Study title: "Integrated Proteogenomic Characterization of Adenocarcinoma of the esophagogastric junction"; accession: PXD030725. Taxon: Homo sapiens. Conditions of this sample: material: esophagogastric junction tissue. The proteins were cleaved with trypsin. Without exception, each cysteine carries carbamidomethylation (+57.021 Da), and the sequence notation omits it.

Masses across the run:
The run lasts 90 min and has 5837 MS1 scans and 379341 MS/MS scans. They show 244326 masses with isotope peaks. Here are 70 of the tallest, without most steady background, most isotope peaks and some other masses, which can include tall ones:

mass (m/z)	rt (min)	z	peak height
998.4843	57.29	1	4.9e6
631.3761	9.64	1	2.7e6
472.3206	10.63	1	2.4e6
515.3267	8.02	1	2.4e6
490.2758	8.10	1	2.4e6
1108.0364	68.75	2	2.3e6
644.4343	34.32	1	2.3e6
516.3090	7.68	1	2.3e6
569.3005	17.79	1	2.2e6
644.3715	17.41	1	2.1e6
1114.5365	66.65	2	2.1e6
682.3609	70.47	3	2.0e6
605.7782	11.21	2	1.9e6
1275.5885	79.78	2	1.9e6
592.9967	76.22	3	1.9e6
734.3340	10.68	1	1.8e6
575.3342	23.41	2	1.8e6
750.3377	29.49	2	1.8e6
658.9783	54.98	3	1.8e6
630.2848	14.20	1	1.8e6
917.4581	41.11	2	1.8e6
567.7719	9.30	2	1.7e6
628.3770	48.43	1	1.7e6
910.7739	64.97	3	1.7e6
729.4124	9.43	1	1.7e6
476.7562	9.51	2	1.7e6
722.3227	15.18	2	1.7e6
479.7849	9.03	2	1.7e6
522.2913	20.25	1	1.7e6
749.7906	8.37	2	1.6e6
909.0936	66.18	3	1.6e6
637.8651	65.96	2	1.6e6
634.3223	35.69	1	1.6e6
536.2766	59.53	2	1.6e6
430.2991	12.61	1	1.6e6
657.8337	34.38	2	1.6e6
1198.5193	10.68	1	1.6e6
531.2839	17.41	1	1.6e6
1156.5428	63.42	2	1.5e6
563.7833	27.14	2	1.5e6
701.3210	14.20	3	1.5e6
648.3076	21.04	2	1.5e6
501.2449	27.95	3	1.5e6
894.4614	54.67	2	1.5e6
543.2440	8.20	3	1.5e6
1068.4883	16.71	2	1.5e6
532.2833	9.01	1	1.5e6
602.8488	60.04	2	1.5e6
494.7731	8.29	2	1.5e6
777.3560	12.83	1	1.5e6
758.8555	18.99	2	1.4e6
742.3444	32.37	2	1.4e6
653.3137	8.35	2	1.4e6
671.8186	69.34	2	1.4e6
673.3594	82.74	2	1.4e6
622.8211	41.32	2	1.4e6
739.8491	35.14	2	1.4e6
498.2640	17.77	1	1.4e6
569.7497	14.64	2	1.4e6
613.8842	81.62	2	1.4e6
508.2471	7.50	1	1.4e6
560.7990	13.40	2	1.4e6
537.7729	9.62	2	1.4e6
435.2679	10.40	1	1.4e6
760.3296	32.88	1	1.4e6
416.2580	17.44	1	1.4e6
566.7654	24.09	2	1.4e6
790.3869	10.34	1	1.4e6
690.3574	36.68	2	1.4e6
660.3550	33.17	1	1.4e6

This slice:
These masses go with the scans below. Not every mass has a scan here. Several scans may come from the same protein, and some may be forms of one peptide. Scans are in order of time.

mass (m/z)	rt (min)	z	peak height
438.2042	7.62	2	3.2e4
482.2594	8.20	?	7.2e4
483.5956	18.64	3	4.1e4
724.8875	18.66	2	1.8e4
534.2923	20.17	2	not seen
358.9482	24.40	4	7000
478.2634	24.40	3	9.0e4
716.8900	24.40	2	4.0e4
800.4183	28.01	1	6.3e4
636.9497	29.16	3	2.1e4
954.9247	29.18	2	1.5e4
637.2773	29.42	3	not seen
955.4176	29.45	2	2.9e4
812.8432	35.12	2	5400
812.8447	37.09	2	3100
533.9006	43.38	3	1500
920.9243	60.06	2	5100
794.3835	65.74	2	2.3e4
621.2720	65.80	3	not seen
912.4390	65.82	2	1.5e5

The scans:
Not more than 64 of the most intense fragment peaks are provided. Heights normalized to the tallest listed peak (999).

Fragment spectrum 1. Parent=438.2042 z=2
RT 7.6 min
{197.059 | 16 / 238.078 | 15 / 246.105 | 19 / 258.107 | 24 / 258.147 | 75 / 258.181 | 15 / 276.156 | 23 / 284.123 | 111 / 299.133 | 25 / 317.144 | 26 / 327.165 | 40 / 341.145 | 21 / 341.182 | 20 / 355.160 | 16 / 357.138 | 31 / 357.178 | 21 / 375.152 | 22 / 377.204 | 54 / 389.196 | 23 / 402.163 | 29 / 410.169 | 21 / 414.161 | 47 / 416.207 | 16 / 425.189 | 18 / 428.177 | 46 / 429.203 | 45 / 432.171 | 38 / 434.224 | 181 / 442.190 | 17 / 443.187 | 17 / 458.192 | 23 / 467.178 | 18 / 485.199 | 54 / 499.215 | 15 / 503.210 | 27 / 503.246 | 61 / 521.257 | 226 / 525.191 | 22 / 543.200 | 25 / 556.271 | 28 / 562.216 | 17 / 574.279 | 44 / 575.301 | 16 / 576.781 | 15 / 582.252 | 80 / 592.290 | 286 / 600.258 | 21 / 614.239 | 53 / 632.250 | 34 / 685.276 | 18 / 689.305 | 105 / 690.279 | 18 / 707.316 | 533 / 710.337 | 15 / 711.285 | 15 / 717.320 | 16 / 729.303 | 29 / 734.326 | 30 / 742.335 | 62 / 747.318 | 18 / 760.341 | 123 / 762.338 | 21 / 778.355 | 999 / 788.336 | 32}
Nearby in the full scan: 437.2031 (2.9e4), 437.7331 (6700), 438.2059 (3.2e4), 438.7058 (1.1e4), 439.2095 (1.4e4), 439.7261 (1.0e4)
Identified fragments: 258.11 ADA internal | 258.15 y2-H2O+ | 276.16 y2+ | 284.12 b3+ | 317.14 ASGT internal | 327.17 a4+ | 355.16 b4+ | 375.15 SGTE internal | 377.20 y3+ | 416.21 y4-H2O+ | 429.20 parent-H2O++ | 434.22 y4+ | 442.19 b5+ | 499.22 b6+ | 503.25 y5-H2O+ | 521.26 y5+ | 574.28 y6-H2O+ | 582.25 b7-H2O+ | 592.29 y6+ | 600.26 b7+ | 689.31 y7-H2O+ | 707.32 y7+ | 711.29 b8-H2O+ | 729.30 b8+ | 760.34 y8-H2O+ | 778.36 y8+
Match: PADASGTEK (confident)
Protein: 4-trimethylaminobutyraldehyde dehydrogenase (ALDH9A1, P49189)

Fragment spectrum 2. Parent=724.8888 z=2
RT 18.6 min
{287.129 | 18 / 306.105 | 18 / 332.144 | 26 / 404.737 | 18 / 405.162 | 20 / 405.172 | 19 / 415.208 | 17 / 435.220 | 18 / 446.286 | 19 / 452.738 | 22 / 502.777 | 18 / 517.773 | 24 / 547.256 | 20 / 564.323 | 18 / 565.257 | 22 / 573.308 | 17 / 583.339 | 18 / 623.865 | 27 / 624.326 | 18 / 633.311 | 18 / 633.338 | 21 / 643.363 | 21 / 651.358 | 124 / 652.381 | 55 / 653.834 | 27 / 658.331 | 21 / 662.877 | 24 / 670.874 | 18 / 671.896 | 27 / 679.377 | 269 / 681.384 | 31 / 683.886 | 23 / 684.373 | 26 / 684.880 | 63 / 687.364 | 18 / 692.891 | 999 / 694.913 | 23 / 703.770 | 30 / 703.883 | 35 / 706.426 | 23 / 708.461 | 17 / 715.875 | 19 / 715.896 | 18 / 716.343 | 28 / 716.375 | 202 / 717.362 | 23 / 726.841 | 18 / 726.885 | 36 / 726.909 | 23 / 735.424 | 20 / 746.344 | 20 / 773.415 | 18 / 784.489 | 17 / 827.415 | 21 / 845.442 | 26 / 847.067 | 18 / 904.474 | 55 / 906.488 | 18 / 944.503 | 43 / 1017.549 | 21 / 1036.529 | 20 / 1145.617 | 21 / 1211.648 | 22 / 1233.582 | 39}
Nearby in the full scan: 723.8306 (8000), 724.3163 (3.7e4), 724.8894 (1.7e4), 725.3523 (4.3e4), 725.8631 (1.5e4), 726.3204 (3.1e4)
Identified fragments: 415.21 b4+ | 452.74 y7-NH3++ | 573.31 b10++ | 624.33 b6-H2O+ | 633.34 y5-H2O+ | 651.36 y5+ | 692.89 parent-CH4SO++ | 715.90 parent-H2O++ | 716.38 parent-NH3++ | 904.47 y7-NH3+ | 1017.55 y8-NH3+ | 1145.62 b10+
Match: M(ox)GPLINRPHLER (fairly confident)
Protein: 4-trimethylaminobutyraldehyde dehydrogenase (ALDH9A1, P49189)

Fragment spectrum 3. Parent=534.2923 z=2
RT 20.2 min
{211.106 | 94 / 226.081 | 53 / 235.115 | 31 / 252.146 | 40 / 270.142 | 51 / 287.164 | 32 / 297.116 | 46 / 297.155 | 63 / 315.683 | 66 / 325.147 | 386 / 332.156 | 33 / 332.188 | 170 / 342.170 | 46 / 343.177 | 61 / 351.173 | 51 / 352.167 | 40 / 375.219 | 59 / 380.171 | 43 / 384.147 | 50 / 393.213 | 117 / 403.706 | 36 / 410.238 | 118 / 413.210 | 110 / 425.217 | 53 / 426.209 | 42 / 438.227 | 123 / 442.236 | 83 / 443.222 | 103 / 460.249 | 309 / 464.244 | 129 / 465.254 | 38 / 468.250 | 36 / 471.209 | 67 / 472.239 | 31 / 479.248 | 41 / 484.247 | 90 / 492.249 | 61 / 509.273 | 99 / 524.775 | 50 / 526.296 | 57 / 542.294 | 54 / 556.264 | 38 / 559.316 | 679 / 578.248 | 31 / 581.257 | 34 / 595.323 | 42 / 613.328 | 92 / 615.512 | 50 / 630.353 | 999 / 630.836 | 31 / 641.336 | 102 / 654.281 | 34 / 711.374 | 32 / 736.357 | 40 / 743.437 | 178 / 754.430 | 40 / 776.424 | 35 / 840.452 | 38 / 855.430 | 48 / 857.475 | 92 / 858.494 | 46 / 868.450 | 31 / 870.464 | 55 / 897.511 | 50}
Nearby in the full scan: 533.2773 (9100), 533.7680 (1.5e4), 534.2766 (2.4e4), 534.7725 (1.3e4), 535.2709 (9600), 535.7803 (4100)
Identified fragments: 211.11 b2+ | 297.16 a3+ | 315.68 y6++ | 325.15 b3+ | 332.19 y3+ | 410.24 a4+ | 413.21 AVQN internal | 438.23 b4+ | 442.24 y4-H2O+ | 443.22 y4-NH3+ | 460.25 y4+ | 492.25 b5-NH3+ | 509.27 b5+ | 542.29 y5-NH3+ | 559.32 y5+ | 613.33 y6-NH3+ | 630.35 y6+ | 743.44 y7+ | 840.45 y8-NH3+ | 857.48 y8+
Match: (pyro)-EVNLAVQNAK (leaning)
Protein: 4-trimethylaminobutyraldehyde dehydrogenase (ALDH9A1, P49189), if the peptide is right

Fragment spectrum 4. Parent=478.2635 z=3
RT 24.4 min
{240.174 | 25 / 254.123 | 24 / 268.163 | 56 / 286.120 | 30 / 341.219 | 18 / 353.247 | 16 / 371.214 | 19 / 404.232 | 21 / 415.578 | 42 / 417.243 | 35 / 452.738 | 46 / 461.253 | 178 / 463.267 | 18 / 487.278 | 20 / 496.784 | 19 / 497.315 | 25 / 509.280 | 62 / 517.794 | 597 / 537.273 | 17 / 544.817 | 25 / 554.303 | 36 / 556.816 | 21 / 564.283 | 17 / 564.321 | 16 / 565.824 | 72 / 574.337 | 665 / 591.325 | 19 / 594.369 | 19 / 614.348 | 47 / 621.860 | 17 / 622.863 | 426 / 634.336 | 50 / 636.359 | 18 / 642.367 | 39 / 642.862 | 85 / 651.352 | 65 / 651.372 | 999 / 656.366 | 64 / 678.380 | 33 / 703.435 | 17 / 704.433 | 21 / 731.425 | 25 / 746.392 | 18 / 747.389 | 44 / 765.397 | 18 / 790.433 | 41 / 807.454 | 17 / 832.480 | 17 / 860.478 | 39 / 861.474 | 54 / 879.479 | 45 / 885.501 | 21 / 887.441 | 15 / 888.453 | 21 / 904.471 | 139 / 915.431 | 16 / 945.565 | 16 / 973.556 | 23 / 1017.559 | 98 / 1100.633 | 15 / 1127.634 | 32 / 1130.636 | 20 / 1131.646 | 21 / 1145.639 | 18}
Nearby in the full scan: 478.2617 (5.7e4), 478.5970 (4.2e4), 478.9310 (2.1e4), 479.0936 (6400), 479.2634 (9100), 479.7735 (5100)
Identified fragments: 268.16 GPL internal | 286.12 b3+ | 341.22 LIN internal | 404.23 y6++ | 415.58 y10+++ | 417.24 y3+ | 452.74 y7-NH3++ | 461.25 y7++ | 497.32 LINR internal | 509.28 y8-NH3++ | 517.79 y8++ | 537.27 y4-NH3+ | 554.30 y4+ | 565.82 y9-NH3++ | 574.34 y9++ | 594.37 PLINR internal | 614.35 y10-NH3++ | 622.86 y10++ | 634.34 y5-NH3+ | 642.37 y11-H2O++ | 642.86 y11-NH3++ | 651.35 y5+ | 651.37 y11++ | 765.40 b7-NH3+ | 790.43 y6-NH3+ | 807.45 y6+ | 861.47 b8-H2O+ | 879.48 b8+ | 904.47 y7-NH3+ | 1017.56 y8-NH3+ | 1130.64 y9-NH3+ | 1131.65 y9-NH3+ isotope
Match: MGPLINRPHLER (confident)
Protein: 4-trimethylaminobutyraldehyde dehydrogenase (ALDH9A1, P49189)

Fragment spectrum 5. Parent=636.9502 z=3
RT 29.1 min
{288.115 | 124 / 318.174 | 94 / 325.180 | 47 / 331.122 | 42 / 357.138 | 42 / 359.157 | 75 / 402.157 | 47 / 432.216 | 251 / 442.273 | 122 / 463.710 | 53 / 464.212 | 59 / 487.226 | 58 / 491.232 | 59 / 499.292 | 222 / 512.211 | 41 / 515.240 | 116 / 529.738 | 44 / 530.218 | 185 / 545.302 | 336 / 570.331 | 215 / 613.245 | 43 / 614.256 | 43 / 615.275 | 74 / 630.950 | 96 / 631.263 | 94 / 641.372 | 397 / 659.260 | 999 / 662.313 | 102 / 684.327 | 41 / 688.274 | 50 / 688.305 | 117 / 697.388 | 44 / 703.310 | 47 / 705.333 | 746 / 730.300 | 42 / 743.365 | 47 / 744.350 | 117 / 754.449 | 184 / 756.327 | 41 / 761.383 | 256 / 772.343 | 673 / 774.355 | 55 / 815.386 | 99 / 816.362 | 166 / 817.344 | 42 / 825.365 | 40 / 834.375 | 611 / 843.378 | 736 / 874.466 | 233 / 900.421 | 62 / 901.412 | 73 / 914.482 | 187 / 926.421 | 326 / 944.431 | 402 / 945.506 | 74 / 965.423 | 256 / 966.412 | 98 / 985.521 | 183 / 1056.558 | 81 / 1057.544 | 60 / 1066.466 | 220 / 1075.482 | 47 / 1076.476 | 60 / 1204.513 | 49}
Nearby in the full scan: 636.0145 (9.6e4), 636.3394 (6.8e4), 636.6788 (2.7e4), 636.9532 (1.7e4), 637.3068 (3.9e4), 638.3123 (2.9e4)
Identified fragments: 318.17 y3+ | 432.22 y4+ | 463.71 b8-H2O++ | 464.21 b8-H2O++ isotope | 512.21 b4-H2O+ | 530.22 b4+ | 545.30 y5+ | 630.95 parent-H2O+++ | 631.26 a5+ | 659.26 b5+ | 688.31 y6-NH3+ | 705.33 y6+ | 744.35 a6+ | 772.34 b6+ | 815.39 a7+ | 816.36 y7-H2O+ | 817.34 y7-NH3+ | 825.37 b7-H2O+ | 834.38 y7+ | 843.38 b7+ | 926.42 b8-H2O+ | 944.43 b8+ | 965.42 y8+ | 1066.47 y9+ | 1075.48 b9+ | 1076.48 b9+ isotope | 1204.51 b10+
Match: EREDEIATMECINNGK (confident)
Protein: 4-trimethylaminobutyraldehyde dehydrogenase (ALDH9A1, P49189)
Likely also present: SEAACLAAGPGIR (2+, m/z 636.82): 359.16 b4+ | 442.27 y4+ | 570.33 y6+ | 641.37 y7+ | 703.31 b7+ | 914.48 y9+ | 985.52 y10+ | 1056.56 y11+

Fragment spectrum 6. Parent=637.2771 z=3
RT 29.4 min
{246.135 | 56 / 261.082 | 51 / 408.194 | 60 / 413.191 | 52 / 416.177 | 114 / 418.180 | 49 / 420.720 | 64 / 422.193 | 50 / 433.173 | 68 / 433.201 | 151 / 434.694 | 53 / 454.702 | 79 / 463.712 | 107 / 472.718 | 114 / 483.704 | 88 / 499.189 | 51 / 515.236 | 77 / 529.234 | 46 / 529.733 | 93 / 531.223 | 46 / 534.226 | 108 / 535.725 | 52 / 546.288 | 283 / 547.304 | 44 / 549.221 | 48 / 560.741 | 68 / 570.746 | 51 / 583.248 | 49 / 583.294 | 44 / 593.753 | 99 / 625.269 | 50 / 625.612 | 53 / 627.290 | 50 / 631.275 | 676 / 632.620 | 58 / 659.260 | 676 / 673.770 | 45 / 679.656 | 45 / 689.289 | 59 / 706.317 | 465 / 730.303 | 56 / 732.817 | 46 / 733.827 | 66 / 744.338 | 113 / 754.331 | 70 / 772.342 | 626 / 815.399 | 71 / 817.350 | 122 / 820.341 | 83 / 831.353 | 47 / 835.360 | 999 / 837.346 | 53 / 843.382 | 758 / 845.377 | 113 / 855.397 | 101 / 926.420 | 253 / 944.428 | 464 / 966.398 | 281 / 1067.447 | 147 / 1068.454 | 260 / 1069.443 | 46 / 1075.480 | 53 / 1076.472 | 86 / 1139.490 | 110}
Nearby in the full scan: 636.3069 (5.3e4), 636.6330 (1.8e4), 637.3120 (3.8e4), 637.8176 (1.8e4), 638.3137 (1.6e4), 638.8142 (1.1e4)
Relative to scan 5, this peptide measures about 0.98 Da heavier. Shared peaks include that scan's b5+, b6+, b7+ and b8+. Moved by the same mass: scan 5's y4+ to 433.20, y5+ to 546.29, y6+ to 706.32, y7+ to 835.36, y8+ to 966.40.
Identified fragments: 413.19 b7-H2O++ | 416.18 y4-NH3+ | 418.18 y7++ | 422.19 b7++ | 433.17 ATME internal | 433.20 y4+ | 463.71 b8-H2O++ | 472.72 b8++ | 483.70 y8++ | 529.23 b9-H2O++ | 534.23 y9++ | 546.29 y5+ | 560.74 y10-H2O++ | 593.75 b10-H2O++ | 631.28 parent-H2O+++ | 659.26 b5+ | 673.77 b11-H2O++ | 689.29 y6-NH3+ | 706.32 y6+ | 754.33 b6-H2O+ | 772.34 b6+ | 817.35 y7-H2O+ | 835.36 y7+ | 843.38 b7+ | 926.42 b8-H2O+ | 944.43 b8+ | 966.40 y8+ | 1067.45 y9+
Match: EREDEIATMECINN(deam)GK (fairly confident) / EREDEIATMECIN(deam)NGK (doubtful)
Protein: 4-trimethylaminobutyraldehyde dehydrogenase (ALDH9A1, P49189)

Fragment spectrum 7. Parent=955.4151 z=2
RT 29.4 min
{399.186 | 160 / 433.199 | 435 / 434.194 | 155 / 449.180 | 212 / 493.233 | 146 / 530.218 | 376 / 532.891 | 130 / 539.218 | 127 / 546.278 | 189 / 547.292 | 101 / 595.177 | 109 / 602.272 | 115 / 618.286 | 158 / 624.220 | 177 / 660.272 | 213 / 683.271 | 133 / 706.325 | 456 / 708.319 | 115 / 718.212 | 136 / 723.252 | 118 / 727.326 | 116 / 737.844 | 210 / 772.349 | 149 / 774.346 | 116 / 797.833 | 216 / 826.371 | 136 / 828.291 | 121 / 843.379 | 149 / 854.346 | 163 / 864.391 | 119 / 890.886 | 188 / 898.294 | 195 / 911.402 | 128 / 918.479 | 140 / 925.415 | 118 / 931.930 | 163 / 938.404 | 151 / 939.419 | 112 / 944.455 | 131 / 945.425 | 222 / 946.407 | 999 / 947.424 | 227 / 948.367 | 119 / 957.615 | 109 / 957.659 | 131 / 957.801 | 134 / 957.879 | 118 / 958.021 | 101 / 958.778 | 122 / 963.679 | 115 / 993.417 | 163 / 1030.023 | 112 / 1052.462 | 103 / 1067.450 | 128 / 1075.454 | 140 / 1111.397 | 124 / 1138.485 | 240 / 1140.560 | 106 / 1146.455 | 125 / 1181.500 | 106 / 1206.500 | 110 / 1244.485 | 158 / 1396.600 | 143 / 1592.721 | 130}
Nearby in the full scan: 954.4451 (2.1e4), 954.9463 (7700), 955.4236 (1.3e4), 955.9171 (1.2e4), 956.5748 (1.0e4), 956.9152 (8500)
Same neutral mass as scan 6, at another charge and at about the same time. Shared peaks include that scan's b6+, b7+, y4+, y5+, y6+ and y9+.
Identified fragments: 433.20 y4+ | 530.22 b4+ | 546.28 y5+ | 706.33 y6+ | 772.35 b6+ | 826.37 b7-NH3+ | 843.38 b7+ | 890.89 y15++ | 946.41 parent-H2O++ | 1067.45 y9+ | 1075.45 b9+ | 1138.49 y10+
Match: EREDEIATMECINN(deam)GK (leaning) / EREDEIATMECIN(deam)NGK (doubtful)
Protein: 4-trimethylaminobutyraldehyde dehydrogenase (ALDH9A1, P49189)

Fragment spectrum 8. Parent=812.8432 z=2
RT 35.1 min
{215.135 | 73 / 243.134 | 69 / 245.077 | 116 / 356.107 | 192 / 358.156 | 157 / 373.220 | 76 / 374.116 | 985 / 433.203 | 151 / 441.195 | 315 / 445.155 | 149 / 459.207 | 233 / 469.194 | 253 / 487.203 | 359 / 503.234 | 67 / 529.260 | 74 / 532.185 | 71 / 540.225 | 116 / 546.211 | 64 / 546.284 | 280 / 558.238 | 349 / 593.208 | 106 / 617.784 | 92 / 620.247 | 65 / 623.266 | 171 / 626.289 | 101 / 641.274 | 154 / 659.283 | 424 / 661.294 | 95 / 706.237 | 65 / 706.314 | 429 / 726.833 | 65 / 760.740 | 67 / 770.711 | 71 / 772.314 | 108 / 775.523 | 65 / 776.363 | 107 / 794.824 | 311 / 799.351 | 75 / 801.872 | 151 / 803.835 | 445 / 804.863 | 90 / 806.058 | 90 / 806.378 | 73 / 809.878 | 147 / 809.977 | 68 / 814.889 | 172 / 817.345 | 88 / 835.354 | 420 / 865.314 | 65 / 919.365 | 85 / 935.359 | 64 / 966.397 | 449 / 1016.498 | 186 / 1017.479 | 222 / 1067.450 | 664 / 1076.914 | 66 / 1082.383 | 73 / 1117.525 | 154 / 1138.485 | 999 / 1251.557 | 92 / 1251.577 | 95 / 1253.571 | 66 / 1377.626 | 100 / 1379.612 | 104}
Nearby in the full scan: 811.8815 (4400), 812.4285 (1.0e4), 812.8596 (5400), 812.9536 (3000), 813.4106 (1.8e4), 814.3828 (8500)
Against scan 6, this peptide measures about 285.14 Da lighter. Recurring here: scan 6's y4+, y5+, y6+, y7+, y8+ and y9+. Shifted by that mass: that scan's b5+ to 374.12 (b3+ here), b6+ to 487.20 (b4+ here), b7+ to 558.24 (b5+ here), b8+ to 659.28 (b6+ here).
Identified fragments: 243.13 EI internal | 245.08 b2+ | 356.11 b3-H2O+ | 374.12 b3+ | 433.20 y4+ | 459.21 a4+ | 469.19 b4-H2O+ | 487.20 b4+ | 529.26 y5-NH3+ | 540.23 b5-H2O+ | 546.28 y5+ | 558.24 b5+ | 617.78 y11-NH3++ | 626.29 y11++ | 641.27 b6-H2O+ | 659.28 b6+ | 706.31 y6+ | 772.31 b7-H2O+ | 803.84 parent-H2O++ | 817.35 y7-H2O+ | 835.35 y7+ | 919.37 b8+ | 966.40 y8+ | 1067.45 y9+ | 1138.49 y10+ | 1251.58 y11+
Match: EDEIATMECINN(deam)GK (fairly confident) / EDEIATMECIN(deam)NGK (doubtful)
Protein: 4-trimethylaminobutyraldehyde dehydrogenase (ALDH9A1, P49189)

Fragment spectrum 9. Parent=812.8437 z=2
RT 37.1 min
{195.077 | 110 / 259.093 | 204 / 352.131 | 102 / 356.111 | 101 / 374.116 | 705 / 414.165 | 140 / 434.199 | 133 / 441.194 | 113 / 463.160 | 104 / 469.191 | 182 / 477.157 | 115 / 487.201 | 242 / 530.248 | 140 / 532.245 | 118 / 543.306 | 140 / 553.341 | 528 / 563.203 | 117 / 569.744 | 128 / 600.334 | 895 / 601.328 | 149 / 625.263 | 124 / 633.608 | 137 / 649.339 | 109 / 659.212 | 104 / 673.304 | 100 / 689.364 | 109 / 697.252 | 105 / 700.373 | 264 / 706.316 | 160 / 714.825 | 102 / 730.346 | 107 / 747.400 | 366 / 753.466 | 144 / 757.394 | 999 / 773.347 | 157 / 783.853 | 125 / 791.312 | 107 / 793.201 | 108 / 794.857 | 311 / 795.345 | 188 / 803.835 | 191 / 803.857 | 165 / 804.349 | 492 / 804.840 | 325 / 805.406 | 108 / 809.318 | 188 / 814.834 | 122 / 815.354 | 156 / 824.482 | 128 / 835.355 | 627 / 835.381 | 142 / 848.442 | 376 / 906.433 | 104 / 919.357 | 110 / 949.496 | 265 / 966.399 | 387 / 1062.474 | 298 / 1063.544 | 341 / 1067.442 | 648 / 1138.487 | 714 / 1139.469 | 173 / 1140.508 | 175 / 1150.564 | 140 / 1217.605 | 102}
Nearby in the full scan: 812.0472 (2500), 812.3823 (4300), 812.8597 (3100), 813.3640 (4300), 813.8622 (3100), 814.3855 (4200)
The same precursor as scan 8, but 2 min later. The peaks in common include scan 8's b3+, b4+, b8+, y6+, y7+, y8+, y9+ and y10+.
Identified fragments: 356.11 b3-H2O+ | 374.12 b3+ | 469.19 b4-H2O+ | 487.20 b4+ | 569.74 y10++ | 706.32 y6+ | 803.84 parent-H2O++ | 835.36 y7+ | 919.36 b8+ | 966.40 y8+ | 1067.44 y9+ | 1138.49 y10+
Match: EDEIATMECINN(deam)GK (leaning) / EDEIATMECIN(deam)NGK (doubtful)
Protein: 4-trimethylaminobutyraldehyde dehydrogenase (ALDH9A1, P49189)

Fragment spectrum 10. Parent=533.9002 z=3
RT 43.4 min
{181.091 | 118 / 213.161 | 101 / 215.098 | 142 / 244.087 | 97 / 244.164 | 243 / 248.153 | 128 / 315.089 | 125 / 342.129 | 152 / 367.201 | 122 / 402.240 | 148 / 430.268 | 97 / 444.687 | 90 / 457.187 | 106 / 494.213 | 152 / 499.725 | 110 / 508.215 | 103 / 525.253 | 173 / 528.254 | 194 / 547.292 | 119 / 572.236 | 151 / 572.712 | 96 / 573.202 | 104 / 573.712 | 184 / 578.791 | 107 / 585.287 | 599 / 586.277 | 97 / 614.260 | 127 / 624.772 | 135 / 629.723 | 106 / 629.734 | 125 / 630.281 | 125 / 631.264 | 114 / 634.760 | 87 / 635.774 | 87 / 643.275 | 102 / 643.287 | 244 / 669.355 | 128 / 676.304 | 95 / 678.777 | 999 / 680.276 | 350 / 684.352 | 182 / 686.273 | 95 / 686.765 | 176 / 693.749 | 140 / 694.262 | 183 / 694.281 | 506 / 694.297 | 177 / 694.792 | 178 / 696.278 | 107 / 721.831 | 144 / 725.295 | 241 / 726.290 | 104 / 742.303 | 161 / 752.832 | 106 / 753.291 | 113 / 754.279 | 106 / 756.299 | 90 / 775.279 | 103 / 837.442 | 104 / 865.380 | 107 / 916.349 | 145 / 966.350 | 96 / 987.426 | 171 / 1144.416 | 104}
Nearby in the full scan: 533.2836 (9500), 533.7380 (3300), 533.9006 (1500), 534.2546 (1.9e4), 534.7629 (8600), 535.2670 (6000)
Identified fragments: 213.16 b2+ | 244.16 y2+ | 342.13 PED internal | 585.29 y5+ | 614.26 y11++ | 684.35 y6+ | 694.28 y12++ | 725.30 a7+ | 742.30 y13-NH3++ | 753.29 b7+ | 916.35 b8+
Match: VLCGGDIYVPEDPK with a calcium ion in place of two protons (+37.947 Da); the site is not settled (tentative)
Protein: 4-trimethylaminobutyraldehyde dehydrogenase (ALDH9A1, P49189), if the peptide is right

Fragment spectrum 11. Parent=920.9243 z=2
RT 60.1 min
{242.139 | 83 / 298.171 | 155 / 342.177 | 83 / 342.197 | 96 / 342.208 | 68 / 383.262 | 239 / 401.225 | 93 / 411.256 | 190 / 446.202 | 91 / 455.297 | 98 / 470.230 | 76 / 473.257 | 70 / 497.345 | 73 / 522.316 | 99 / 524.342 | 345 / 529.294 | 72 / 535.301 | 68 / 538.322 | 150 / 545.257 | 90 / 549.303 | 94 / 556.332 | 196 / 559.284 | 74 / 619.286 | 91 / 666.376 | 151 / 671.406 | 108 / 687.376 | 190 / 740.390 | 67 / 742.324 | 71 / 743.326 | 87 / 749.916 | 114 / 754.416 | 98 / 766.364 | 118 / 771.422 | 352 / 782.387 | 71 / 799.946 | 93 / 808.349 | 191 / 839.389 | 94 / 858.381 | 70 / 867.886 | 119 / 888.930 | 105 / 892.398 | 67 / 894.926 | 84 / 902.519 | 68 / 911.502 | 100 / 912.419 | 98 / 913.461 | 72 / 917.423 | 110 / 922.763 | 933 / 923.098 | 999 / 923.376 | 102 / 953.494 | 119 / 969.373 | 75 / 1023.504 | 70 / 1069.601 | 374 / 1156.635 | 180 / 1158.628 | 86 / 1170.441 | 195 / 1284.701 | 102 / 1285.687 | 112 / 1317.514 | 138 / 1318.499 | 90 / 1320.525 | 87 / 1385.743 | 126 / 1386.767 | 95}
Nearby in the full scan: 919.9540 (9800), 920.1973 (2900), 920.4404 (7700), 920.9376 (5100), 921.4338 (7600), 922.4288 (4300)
Identified fragments: 298.17 b3+ | 383.26 a4+ | 411.26 b4+ | 524.34 b5+ | 671.41 b6+ | 808.35 y7+ | 912.42 parent-NH3++ | 1170.44 y10+ | 1317.51 y11+
Match: SPLIIFSDCDM(ox)N(deam)NAVK (doubtful) / SPLIIFSDCDM(ox)NN(deam)AVK (doubtful)
Protein: 4-trimethylaminobutyraldehyde dehydrogenase (ALDH9A1, P49189), if the peptide is right

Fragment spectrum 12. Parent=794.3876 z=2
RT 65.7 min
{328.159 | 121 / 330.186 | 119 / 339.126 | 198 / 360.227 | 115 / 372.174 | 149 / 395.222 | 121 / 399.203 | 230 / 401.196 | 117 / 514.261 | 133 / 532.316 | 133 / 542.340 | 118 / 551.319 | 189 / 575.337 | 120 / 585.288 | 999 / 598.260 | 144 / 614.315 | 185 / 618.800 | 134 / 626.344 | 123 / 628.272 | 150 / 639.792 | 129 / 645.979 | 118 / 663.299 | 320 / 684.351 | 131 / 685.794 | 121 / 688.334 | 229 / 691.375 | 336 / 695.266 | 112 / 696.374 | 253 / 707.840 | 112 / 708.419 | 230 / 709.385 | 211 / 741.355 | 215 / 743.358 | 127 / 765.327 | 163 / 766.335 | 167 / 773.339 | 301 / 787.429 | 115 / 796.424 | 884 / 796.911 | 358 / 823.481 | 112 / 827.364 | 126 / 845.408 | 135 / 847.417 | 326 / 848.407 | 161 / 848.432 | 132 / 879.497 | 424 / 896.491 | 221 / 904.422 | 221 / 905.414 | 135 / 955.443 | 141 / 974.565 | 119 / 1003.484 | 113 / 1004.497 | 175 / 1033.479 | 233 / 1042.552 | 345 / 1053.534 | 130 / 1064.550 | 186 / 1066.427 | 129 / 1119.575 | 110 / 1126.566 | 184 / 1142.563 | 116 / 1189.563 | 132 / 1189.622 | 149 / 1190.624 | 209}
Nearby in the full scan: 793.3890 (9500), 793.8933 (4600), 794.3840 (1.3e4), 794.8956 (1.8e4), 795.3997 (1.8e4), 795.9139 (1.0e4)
Identified fragments: 399.20 b3+ | 585.29 y5+ | 628.27 b6+ | 684.35 y6+ | 741.36 b7+ | 847.42 y7+ | 904.42 b8+ | 1003.48 b9+ | 1189.56 y11+
Match: (+26)-VLCGGDIYVPEDPK (tentative)
Protein: 4-trimethylaminobutyraldehyde dehydrogenase (ALDH9A1, P49189), if the peptide is right

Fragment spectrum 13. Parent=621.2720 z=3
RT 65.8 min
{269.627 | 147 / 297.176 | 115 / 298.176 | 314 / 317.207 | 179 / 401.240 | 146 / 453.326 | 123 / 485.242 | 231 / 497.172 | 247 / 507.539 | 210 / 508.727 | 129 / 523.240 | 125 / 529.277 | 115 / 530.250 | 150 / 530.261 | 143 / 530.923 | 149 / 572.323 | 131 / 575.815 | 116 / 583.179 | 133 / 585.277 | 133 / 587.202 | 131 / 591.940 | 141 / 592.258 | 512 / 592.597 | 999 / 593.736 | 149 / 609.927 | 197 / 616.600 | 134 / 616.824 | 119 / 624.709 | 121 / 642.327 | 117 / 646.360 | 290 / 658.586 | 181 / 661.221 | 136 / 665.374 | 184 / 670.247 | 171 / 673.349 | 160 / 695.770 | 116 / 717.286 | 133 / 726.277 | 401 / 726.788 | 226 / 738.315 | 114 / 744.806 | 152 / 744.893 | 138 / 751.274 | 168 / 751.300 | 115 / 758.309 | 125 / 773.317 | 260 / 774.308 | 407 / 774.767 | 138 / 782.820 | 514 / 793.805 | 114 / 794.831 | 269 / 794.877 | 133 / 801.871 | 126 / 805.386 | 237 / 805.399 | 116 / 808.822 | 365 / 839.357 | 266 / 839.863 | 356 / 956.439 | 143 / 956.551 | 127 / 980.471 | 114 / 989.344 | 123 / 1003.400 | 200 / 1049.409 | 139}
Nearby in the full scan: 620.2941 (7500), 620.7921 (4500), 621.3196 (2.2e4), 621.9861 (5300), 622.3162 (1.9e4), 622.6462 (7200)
Identified fragments: no ion series assigned
Match: unidentified

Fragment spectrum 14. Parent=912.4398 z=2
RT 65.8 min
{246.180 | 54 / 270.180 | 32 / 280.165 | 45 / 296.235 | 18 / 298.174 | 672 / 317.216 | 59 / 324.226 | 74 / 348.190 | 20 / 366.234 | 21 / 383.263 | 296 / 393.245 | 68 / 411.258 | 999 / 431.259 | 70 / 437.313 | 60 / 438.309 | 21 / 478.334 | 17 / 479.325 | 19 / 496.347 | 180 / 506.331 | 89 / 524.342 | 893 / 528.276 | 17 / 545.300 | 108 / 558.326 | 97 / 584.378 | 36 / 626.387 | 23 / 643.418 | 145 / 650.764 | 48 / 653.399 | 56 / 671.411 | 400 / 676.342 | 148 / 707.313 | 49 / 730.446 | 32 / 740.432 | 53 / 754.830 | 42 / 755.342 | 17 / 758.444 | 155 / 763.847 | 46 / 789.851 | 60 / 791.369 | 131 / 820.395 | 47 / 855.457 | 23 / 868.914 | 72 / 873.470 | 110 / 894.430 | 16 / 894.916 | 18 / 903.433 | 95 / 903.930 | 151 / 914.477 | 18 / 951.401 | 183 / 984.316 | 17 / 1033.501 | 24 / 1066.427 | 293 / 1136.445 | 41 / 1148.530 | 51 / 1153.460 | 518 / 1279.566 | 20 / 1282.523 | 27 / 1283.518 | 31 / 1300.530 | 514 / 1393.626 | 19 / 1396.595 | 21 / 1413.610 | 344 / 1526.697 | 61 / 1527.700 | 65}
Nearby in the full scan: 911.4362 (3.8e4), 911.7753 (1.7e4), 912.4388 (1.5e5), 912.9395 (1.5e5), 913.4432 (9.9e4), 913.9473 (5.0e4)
Identified fragments: 246.18 y2+ | 270.18 a3+ | 280.17 b3-H2O+ | 298.17 b3+ | 317.22 y3+ | 324.23 PLI internal | 348.19 IFS internal | 383.26 a4+ | 393.25 b4-H2O+ | 411.26 b4+ | 431.26 y4+ | 437.31 PLII internal | 496.35 a5+ | 506.33 b5-H2O+ | 524.34 b5+ | 528.28 y5-NH3+ | 545.30 y5+ | 584.38 PLIIF internal | 643.42 a6+ | 650.76 y11++ | 653.40 b6-H2O+ | 671.41 b6+ | 676.34 y6+ | 707.31 y12++ | 730.45 a7+ | 740.43 b7-H2O+ | 755.34 y13-NH3++ | 758.44 b7+ | 763.85 y13++ | 791.37 y7+ | 820.40 y14++ | 855.46 b8-H2O+ | 868.91 y15++ | 873.47 b8+ | 903.43 parent-H2O++ | 903.93 parent-NH3++ | 951.40 y8+ | 1033.50 b9+ | 1066.43 y9+ | 1136.45 y10-NH3+ | 1148.53 b10+ | 1153.46 y10+ | 1279.57 b11+ | 1282.52 y11-H2O+ | 1283.52 y11-H2O+ isotope | 1300.53 y11+ | 1396.60 y12-NH3+ | 1413.61 y12+ | 1526.70 y13+ | 1527.70 y13+ isotope
Match: SPLIIFSDCDMNNAVK (confident)
Protein: 4-trimethylaminobutyraldehyde dehydrogenase (ALDH9A1, P49189)

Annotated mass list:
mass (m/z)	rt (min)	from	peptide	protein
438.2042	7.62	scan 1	PADASGTEK	ALDH9A1
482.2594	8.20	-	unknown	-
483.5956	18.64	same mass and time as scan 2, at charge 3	M(ox)GPLINRPHLER	ALDH9A1
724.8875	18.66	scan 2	M(ox)GPLINRPHLER	ALDH9A1
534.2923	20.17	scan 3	(pyro)-EVNLAVQNAK (uncertain)	ALDH9A1, if the peptide is right
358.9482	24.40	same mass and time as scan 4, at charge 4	MGPLINRPHLER	ALDH9A1
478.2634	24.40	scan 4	MGPLINRPHLER	ALDH9A1
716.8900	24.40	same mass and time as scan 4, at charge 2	MGPLINRPHLER	ALDH9A1
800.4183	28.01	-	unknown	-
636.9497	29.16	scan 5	EREDEIATMECINNGK	ALDH9A1
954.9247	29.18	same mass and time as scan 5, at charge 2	EREDEIATMECINNGK	ALDH9A1
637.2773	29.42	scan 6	EREDEIATMECINN(deam)GK (site uncertain)	ALDH9A1
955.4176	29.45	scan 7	EREDEIATMECINN(deam)GK (site uncertain)	ALDH9A1
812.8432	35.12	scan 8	EDEIATMECINN(deam)GK (site uncertain)	ALDH9A1
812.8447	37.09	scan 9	EDEIATMECINN(deam)GK (site uncertain)	ALDH9A1
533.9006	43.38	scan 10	VLCGGDIYVPEDPK, carrying a calcium ion in place of two protons (+37.947 Da) at an undetermined site (only a guess)	ALDH9A1, if the peptide is right
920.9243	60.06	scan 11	SPLIIFSDCDM(ox)N(deam)NAVK (only a guess)	ALDH9A1, if the peptide is right
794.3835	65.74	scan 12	(+26)-VLCGGDIYVPEDPK (only a guess)	ALDH9A1, if the peptide is right
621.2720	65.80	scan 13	unknown	-
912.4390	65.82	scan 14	SPLIIFSDCDMNNAVK	ALDH9A1

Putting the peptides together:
- Scans 1, 2, 4, 5, 6, 7, 8, 9 and 14: 5 peptides of 4-trimethylaminobutyraldehyde dehydrogenase (ALDH9A1, P49189). These scans cover residues 22-30, 86-101, 259-274 and 327-338 of its 494 residues. Scans 3, 10, 11 and 12 may belong here too.